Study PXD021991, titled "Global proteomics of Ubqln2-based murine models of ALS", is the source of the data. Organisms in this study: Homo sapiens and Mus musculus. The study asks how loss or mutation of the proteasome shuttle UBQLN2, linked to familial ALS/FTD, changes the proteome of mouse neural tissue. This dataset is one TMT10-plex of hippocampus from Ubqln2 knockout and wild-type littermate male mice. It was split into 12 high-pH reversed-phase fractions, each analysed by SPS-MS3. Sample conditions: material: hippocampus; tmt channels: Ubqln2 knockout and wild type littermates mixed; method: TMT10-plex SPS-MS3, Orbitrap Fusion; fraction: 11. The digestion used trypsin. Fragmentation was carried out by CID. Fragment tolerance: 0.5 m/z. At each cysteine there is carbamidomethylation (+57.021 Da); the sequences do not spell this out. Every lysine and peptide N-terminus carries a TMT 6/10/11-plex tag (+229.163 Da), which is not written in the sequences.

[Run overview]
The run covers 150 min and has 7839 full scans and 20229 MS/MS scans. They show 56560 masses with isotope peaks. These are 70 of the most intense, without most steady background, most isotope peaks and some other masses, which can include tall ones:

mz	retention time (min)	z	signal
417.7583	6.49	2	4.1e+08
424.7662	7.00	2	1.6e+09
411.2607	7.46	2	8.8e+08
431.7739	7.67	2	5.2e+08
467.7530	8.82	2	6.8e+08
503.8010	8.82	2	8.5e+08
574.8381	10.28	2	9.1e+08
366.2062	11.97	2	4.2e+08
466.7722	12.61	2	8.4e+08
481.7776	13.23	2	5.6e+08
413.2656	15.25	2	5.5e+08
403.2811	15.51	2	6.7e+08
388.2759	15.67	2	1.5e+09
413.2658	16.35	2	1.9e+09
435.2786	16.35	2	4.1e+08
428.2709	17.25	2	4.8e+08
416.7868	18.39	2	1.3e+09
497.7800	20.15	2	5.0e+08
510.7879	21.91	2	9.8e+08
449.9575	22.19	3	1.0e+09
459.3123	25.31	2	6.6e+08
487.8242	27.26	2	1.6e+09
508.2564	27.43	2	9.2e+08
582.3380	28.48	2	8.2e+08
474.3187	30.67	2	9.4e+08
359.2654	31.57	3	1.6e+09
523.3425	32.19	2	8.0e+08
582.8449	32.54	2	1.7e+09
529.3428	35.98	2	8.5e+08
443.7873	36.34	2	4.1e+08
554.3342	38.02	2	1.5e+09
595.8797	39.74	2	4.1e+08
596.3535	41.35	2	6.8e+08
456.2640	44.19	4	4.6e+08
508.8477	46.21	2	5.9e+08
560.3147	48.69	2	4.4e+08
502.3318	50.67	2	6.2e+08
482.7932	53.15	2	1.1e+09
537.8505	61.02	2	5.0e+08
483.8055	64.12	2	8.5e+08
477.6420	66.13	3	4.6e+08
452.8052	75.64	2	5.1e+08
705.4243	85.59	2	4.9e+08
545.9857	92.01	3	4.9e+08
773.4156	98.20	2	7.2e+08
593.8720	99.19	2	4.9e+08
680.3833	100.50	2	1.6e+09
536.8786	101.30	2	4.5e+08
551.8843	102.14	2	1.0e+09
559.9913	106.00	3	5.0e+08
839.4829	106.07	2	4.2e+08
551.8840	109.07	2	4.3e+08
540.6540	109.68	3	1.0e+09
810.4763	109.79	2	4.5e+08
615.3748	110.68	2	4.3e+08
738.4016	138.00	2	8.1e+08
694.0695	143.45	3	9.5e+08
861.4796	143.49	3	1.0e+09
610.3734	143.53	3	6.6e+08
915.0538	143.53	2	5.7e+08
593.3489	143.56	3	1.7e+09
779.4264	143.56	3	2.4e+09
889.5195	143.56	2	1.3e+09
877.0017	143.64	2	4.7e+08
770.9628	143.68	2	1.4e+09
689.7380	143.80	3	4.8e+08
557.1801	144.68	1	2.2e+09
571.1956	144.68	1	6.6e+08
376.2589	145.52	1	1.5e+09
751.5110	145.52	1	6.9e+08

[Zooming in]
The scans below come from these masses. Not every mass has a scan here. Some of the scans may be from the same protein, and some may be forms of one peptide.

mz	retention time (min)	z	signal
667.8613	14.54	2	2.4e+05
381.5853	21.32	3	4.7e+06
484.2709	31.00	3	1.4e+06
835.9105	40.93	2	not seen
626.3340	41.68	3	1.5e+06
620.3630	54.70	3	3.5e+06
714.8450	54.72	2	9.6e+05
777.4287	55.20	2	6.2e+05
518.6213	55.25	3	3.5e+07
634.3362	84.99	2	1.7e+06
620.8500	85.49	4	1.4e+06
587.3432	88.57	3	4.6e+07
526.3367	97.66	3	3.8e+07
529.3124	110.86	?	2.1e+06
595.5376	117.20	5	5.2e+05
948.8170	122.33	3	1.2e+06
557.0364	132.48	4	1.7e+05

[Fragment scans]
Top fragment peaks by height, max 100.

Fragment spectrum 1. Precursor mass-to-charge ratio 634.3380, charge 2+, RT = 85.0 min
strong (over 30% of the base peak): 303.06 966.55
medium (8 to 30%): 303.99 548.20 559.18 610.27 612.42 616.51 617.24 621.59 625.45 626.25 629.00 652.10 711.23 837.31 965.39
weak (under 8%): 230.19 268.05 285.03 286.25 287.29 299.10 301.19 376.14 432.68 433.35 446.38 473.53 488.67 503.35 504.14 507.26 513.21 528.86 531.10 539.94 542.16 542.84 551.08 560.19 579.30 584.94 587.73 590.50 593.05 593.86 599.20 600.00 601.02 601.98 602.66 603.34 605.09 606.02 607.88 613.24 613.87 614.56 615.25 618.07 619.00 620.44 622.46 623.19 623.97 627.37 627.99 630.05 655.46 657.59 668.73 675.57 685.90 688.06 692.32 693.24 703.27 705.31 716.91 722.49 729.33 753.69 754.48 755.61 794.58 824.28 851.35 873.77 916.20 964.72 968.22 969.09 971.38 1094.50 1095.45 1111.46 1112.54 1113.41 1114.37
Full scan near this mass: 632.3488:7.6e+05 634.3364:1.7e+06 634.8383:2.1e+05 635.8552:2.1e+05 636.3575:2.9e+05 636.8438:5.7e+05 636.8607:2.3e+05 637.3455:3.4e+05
Ions assigned:
303.06 → y2
652.10 → y5
301.19 → b1
616.51 → b4
703.27 → b5
965.39 → b7
548.20 → y4-NH3
625.45 → prec-H2O^2
626.25 → prec-NH3^2
Proposed peptide: AMALSFDQR
Confidence: 90%
Next best: none found

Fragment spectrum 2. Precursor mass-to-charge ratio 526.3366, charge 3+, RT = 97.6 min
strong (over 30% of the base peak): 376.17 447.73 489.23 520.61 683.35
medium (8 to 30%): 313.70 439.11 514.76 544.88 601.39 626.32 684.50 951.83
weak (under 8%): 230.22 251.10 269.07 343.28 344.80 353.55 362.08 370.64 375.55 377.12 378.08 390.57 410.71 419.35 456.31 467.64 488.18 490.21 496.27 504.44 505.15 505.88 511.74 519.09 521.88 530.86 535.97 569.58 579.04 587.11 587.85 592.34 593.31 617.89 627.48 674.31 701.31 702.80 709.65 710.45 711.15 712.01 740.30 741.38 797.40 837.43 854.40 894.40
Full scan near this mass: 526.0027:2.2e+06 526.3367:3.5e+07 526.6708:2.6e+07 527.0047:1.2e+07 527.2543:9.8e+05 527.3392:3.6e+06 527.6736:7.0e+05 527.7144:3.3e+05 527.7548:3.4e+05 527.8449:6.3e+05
Ions assigned:
376.17 → y1
489.23 → y2
626.32 → y3
313.70 → y3^2
740.30 → y4
370.64 → y4^2
797.40 → y5
894.40 → y6
447.73 → y6^2
617.89 → y9^2
343.28 → b1
456.31 → b2
683.35 → b4
837.43 → b6
544.88 → b8^2
601.39 → b9^2
592.34 → b9-H2O^2
520.61 → prec-H2O^3
377.12 → y1 iso1
490.21 → y2 iso1
627.48 → y3 iso1
684.50 → b4 iso1
Proposed peptide: ILINPGNHLK
Confidence: 99%
Next best: none found

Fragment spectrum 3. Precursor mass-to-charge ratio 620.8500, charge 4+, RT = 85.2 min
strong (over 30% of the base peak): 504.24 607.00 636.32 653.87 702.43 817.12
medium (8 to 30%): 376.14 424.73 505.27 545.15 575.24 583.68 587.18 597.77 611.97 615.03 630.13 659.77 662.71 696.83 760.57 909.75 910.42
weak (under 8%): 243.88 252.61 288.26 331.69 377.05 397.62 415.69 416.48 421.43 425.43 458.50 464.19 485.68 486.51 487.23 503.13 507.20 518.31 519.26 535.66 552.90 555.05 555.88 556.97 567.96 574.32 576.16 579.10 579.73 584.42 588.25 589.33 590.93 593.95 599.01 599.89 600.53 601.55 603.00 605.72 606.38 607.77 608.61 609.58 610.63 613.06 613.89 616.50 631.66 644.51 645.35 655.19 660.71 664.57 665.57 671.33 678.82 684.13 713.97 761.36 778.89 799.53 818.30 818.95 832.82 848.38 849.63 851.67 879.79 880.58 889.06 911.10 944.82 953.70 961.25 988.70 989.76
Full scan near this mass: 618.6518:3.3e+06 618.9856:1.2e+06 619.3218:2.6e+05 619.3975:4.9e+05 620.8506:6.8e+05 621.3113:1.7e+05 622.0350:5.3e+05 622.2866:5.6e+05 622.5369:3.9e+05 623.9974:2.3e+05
Ions assigned:
376.14 → y1
504.24 → y2
575.24 → y3
848.38 → y5
424.73 → y5^2
615.03 → y14^3
760.57 → b12^2
817.12 → b13^2
909.75 → b14^2
607.00 → b14^3
636.32 → b15^3
659.77 → b16^3
702.43 → b17^3
545.15 → b13^3 or y7^2
377.05 → y1 iso1
505.27 → y2 iso1
576.16 → y3 iso1
Proposed peptide: HGTLRPGVTNEQLWSAQK
Confidence: 99%
Next best: none found

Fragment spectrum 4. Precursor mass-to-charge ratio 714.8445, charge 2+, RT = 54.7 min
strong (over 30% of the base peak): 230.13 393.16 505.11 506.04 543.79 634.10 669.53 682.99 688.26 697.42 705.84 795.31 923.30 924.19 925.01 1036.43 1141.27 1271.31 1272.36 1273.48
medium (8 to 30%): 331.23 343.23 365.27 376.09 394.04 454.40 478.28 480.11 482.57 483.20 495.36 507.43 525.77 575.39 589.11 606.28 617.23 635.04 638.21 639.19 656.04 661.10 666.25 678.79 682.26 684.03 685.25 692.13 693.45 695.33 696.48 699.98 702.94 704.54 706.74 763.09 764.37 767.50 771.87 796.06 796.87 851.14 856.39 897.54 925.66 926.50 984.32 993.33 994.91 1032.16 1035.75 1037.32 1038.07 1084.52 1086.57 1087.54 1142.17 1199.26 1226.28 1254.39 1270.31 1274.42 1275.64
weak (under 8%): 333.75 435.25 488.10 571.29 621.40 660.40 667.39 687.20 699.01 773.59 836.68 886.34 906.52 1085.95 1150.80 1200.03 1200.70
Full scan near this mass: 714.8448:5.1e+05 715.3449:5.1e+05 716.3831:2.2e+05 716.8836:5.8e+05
Ions assigned:
505.11 → y4
634.10 → y5
763.09 → y6
923.30 → y7
1036.43 → y8
393.16 → b1
666.25 → b3
795.31 → b4
924.19 → b5
1084.52 → b6
1141.27 → b7
1254.39 → b8
478.28 → a2
638.21 → a3
705.84 → prec-H2O^2
394.04 → b1 iso1
635.04 → y5 iso1
667.39 → b3 iso1
925.01 → b5 iso1
1037.32 → y8 iso1
1142.17 → b7 iso1
Proposed peptide: YICEECGIR
Confidence: 99%
Next best: none found

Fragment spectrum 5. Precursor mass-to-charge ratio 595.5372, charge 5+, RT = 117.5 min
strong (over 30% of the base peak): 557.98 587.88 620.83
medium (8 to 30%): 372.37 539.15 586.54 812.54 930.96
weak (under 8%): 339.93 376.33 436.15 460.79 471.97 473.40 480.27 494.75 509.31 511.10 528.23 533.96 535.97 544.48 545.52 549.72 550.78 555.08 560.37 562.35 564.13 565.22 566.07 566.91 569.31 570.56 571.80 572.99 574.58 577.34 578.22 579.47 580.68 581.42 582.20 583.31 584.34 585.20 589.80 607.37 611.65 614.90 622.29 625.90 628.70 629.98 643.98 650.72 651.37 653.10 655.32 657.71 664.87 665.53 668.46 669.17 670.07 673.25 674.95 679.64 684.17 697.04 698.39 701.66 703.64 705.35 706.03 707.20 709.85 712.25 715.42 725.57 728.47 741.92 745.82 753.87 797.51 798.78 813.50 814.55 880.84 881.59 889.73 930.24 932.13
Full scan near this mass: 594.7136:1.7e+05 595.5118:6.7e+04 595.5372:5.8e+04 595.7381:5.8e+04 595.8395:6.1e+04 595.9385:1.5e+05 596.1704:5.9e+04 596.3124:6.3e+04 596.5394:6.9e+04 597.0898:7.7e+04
Ions assigned:
376.33 → y1
473.40 → y2
557.98 → y8^2
812.54 → b12^2
587.88 → b13^3
930.96 → b14^2
620.83 → b14^3
698.39 → b4-NH3
Proposed peptide: ELSREDLDLPPEHVPPPPRPPK
Confidence: 98%
Next best: none found

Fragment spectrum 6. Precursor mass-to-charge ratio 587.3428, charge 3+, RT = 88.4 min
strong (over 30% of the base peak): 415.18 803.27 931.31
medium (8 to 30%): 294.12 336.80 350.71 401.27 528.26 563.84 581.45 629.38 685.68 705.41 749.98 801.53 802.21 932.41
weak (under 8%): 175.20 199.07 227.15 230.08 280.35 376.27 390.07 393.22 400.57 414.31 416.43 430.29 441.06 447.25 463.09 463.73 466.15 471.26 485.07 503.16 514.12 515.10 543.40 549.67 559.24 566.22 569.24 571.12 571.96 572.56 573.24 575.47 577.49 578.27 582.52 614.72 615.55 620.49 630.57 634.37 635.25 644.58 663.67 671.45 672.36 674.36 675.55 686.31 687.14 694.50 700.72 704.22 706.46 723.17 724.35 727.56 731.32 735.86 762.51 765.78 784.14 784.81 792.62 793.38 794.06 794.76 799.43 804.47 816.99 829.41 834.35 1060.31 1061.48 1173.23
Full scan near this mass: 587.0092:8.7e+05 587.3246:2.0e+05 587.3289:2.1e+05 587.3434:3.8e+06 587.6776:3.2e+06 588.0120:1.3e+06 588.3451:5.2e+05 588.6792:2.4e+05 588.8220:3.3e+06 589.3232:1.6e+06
Ions assigned:
503.16 → y4
634.37 → y5
705.41 → y6
931.31 → y8
466.15 → y8^2
1060.31 → y9
294.12 → b1^2
350.71 → b2^2
829.41 → b3
415.18 → b3^2
463.73 → b4^2
528.26 → b5^2
563.84 → b6^2
629.38 → b7^2
685.68 → b8^2
749.98 → b9^2
793.38 → b10^2
559.24 → a1
672.36 → a2
801.53 → a3
581.45 → prec-H2O^3
635.25 → y5 iso1
706.46 → y6 iso1
932.41 → y8 iso1
1061.48 → y9 iso1
Proposed peptide: KIEPEAMLQSR
Confidence: 99%
Next best: none found

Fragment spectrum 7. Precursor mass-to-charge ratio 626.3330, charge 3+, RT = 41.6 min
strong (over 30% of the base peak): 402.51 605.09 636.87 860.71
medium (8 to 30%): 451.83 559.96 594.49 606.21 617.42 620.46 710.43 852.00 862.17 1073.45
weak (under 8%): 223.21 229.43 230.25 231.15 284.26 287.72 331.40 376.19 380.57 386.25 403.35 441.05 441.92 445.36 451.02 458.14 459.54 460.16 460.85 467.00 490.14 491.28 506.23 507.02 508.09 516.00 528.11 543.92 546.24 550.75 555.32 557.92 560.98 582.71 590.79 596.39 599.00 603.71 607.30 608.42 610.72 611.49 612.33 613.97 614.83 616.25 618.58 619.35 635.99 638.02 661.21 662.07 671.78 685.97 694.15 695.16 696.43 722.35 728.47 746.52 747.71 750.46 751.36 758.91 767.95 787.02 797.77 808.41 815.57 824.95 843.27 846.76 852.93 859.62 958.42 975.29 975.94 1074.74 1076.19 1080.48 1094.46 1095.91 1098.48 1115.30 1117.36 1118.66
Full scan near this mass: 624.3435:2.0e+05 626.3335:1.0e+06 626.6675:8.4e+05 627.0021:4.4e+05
Ions assigned:
458.14 → y4
815.57 → y5
451.83 → y6^2
1118.66 → y8
559.96 → y8^2
608.42 → y9^2
636.87 → y10^2
694.15 → y11^2
490.14 → b2
605.09 → b3
662.07 → b4
975.29 → b7
710.43 → b9^2
808.41 → b11^2
852.00 → b12^2
441.05 → y4-NH3
620.46 → prec-H2O^3
491.28 → b2 iso1
606.21 → b3 iso1
Proposed peptide: MEN[Deamidated]GPSESKPVSR
Confidence: 98%
Next best: none found

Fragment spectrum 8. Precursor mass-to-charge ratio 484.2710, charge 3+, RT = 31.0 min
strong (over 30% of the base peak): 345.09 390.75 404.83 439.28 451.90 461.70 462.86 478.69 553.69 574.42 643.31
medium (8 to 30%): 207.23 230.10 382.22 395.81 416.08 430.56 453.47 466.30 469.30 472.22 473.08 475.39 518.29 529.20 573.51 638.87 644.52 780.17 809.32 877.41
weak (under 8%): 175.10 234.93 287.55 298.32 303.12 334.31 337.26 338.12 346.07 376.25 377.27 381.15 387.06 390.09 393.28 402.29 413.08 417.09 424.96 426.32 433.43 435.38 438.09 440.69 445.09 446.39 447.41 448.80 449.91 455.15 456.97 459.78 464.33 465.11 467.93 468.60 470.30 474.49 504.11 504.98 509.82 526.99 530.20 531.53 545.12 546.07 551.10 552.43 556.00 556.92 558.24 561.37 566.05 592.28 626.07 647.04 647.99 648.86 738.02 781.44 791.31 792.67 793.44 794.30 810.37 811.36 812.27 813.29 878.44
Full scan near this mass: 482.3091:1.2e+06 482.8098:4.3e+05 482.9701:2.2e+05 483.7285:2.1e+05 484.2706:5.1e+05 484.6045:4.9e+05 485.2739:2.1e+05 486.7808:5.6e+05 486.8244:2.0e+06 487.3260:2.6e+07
Ions assigned:
175.10 → y1
303.12 → y2
416.08 → y3
529.20 → y4
643.31 → y5
390.75 → y6^2
877.41 → y7
439.28 → y7^2
553.69 → y9^2
345.09 → b1
404.83 → b5^2
461.70 → b6^2
518.29 → b7^2
638.87 → b9^2
395.81 → b5-H2O^2
417.09 → y3 iso1
530.20 → y4 iso1
878.44 → y7 iso1
Proposed peptide: DTQPHNILQR
Confidence: 99%
Next best: none found

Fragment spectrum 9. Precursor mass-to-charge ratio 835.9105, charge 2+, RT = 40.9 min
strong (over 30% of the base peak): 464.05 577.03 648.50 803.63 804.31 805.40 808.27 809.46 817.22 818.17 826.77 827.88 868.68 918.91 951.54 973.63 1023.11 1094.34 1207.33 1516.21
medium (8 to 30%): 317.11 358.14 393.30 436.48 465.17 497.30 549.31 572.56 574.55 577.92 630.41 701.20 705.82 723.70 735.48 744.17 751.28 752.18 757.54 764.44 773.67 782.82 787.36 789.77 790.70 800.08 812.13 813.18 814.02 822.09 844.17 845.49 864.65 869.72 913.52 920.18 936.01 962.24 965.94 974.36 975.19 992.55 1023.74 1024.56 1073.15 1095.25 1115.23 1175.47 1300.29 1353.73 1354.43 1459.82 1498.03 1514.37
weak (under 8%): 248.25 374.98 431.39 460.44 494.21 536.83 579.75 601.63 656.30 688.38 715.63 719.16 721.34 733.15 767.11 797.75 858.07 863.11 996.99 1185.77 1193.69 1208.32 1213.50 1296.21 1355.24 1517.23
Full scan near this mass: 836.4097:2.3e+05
Ions assigned:
751.28 → y7
808.27 → y8
936.01 → y9
1023.11 → y10
1094.34 → y11
1207.33 → y12
1354.43 → y13
317.11 → b1
464.05 → b2
577.03 → b3
648.50 → b4
735.48 → b5
863.11 → b6
920.18 → b7
374.98 → y3-NH3
733.15 → y7-H2O
630.41 → b4-H2O
845.49 → b6-H2O
1175.47 → b10-NH3
549.31 → a3
826.77 → prec-H2O^2
577.92 → b3 iso1
1095.25 → y11 iso1
1208.32 → y12 iso1
1355.24 → y13 iso1
Proposed peptide: SFIASQGTGNSCGR
Confidence: 99%
Next best: none found

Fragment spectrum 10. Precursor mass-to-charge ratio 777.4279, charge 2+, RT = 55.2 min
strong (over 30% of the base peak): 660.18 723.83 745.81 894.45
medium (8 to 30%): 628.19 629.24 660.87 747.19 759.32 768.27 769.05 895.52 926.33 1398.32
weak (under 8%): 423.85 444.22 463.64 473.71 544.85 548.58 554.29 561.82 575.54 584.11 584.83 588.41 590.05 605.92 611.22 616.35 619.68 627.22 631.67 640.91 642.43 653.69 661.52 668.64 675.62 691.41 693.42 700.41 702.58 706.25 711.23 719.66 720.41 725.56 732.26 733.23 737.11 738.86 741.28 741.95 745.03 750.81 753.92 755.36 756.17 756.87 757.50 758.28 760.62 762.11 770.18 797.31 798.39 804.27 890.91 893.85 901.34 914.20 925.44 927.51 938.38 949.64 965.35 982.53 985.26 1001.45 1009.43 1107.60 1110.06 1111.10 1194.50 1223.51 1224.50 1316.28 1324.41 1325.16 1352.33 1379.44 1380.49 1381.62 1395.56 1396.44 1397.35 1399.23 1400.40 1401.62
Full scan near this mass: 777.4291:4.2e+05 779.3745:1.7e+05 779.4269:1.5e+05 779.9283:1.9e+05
Ions assigned:
628.19 → y6
894.45 → y8
1009.43 → y9
1223.51 → y11
660.18 → b4
797.31 → b5
926.33 → b6
611.22 → y6-NH3
768.27 → prec-H2O^2
629.24 → y6 iso1
798.39 → b5 iso1
895.52 → y8 iso1
927.51 → b6 iso1
1224.50 → y11 iso1
Proposed peptide: TLTDHEPSGIVR
Confidence: 99%
Next best: none found

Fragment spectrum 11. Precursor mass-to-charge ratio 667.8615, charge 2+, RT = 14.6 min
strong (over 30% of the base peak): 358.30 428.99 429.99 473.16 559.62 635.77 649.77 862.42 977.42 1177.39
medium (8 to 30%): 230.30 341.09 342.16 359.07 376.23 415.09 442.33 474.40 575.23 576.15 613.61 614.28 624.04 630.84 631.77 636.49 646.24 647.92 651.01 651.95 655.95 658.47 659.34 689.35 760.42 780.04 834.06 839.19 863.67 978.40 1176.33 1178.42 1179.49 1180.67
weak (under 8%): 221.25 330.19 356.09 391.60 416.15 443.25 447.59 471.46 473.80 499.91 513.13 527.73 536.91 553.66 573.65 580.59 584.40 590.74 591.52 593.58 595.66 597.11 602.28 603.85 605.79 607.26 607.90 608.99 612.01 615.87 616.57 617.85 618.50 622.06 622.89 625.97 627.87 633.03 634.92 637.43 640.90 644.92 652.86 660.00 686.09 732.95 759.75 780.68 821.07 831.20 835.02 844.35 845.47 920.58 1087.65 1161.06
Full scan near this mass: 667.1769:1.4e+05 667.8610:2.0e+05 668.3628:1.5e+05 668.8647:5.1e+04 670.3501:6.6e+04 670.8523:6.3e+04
Ions assigned:
376.23 → y1
473.16 → y2
602.28 → y3
689.35 → y4
760.42 → y5
977.42 → y7
415.09 → b2
575.23 → b3
646.24 → b4
862.42 → b6
584.40 → y3-H2O
844.35 → b6-H2O
330.19 → a1
358.30 → b1 or y1-H2O
978.40 → y7 iso1
Proposed peptide: QGCASEPK
Confidence: 99%
Next best: none found

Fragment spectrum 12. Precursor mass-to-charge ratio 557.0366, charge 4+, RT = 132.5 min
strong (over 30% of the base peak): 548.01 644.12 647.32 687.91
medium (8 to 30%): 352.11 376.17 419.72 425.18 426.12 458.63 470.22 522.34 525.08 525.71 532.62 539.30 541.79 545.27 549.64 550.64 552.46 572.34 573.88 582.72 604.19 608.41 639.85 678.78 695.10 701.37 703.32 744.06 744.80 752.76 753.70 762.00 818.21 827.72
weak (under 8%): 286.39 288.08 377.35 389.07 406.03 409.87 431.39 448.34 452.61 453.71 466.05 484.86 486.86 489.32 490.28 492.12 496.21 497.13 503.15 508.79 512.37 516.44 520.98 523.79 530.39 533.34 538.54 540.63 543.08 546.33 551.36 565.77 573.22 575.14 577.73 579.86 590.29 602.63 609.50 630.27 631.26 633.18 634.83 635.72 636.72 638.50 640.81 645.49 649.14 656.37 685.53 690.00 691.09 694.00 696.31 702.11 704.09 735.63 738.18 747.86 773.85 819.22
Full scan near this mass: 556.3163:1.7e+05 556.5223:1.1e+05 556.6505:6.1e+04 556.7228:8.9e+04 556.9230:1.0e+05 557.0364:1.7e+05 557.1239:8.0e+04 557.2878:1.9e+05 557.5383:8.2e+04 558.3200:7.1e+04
Ions assigned:
288.08 → y2
425.18 → y3
572.34 → y4
703.32 → y5
818.21 → y6
644.12 → y10^2
701.37 → b5
419.72 → b6^2
470.22 → b7^2
639.85 → b10^2
762.00 → b12^2
827.72 → b13^2
573.22 → y4 iso1
819.22 → y6 iso1
Proposed peptide: EATGLHTPLEEDMFHLR
Confidence: 99%
Next best: none found

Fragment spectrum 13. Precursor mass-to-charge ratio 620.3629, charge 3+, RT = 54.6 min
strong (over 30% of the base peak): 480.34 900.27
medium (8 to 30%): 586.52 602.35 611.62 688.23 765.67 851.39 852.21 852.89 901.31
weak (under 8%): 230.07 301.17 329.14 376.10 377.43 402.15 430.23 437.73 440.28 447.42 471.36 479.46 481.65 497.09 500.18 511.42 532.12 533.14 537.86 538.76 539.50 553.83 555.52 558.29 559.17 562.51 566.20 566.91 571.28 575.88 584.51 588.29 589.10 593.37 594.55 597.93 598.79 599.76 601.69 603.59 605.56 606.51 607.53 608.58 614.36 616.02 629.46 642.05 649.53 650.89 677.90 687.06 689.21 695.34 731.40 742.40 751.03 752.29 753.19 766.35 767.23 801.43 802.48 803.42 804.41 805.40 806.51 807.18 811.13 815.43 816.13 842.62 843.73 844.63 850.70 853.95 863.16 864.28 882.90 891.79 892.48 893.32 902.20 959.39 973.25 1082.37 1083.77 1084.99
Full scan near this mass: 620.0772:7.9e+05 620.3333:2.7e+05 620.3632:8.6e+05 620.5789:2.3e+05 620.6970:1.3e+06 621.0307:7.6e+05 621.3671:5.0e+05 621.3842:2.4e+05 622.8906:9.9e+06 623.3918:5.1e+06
Ions assigned:
376.10 → y1
602.35 → y3
480.34 → y4^2
537.86 → y5^2
586.52 → y6^2
650.89 → y7^2
765.67 → y9^2
329.14 → b1
559.17 → b3
688.23 → b4
900.27 → b6
629.46 → b7^2
742.40 → b9^2
689.21 → b4 iso1
901.31 → b6 iso1
Proposed peptide: VTEEPDKPEK
Confidence: 99%
Next best: none found

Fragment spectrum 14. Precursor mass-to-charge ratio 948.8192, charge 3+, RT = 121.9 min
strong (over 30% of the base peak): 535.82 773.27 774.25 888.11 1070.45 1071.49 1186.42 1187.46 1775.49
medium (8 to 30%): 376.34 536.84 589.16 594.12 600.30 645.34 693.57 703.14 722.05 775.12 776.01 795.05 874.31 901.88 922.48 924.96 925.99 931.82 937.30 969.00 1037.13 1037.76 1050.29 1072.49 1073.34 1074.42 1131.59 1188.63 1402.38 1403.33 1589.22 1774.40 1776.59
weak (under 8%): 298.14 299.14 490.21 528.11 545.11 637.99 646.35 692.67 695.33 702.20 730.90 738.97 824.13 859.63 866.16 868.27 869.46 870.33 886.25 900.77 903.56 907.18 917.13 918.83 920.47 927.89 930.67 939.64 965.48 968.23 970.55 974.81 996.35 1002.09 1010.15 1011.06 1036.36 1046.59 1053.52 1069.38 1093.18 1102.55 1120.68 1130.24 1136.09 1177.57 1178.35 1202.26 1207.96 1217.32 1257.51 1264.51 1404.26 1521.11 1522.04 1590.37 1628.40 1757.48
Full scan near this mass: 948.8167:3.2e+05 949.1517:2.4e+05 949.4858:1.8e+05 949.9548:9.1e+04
Ions assigned:
490.21 → y2
773.27 → y5
1070.45 → y8
535.82 → y8^2
600.30 → y9^2
693.57 → y11^2
722.05 → y12^2
886.25 → y15^2
1187.46 → y21^2
645.34 → b4
1073.34 → b8
1186.42 → b9
1402.38 → b11
795.05 → b13^2
888.11 → b15^2
1036.36 → b18^2
646.35 → b4 iso1
774.25 → y5 iso1
1071.49 → y8 iso1
1074.42 → b8 iso1
1403.33 → b11 iso1
Proposed peptide: IQSSPMTVISEGEGEPAEPADNK
Confidence: 99%
Next best: none found

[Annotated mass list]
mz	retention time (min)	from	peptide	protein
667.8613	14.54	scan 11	QGCASEPK	Hivep2
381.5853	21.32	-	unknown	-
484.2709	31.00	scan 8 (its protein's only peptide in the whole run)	DTQPHNILQR	Nrip3 (rests on one peptide)
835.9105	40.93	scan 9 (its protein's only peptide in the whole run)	SFIASQGTGNSCGR	Triobp (rests on one peptide)
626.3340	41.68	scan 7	MEN[Deamidated]GPSESKPVSR	Dmxl2
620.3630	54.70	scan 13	VTEEPDKPEK	Hivep2
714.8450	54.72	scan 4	YICEECGIR	Hivep2 (or a close relative)
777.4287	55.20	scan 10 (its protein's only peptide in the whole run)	TLTDHEPSGIVR	Plppr4 (rests on one peptide)
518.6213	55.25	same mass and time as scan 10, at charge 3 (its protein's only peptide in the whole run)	TLTDHEPSGIVR	Plppr4 (rests on one peptide)
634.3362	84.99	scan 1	AMALSFDQR	Lrba
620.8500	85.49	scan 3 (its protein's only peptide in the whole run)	HGTLRPGVTNEQLWSAQK	Sfxn5 (rests on one peptide)
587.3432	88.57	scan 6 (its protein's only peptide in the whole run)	KIEPEAMLQSR	Epb41l1 (rests on one peptide)
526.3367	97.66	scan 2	ILINPGNHLK	Kcnma1 (or a close relative)
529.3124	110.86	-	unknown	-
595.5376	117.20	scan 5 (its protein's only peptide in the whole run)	ELSREDLDLPPEHVPPPPRPPK	Ptpn1 (rests on one peptide)
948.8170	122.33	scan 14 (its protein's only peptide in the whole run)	IQSSPMTVISEGEGEPAEPADNK	Nhsl1 (rests on one peptide)
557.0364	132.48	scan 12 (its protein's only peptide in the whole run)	EATGLHTPLEEDMFHLR	Nphp4 (rests on one peptide)

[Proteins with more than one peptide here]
- Scans 4, 11 and 13: 3 peptides of Transcription factor HIVEP2 (Hivep2, Q3UHF7). These scans cover residues 885-894, 1486-1493 and 1783-1791 of its 2430 residues. 1 of the peptides could also come from a close relative.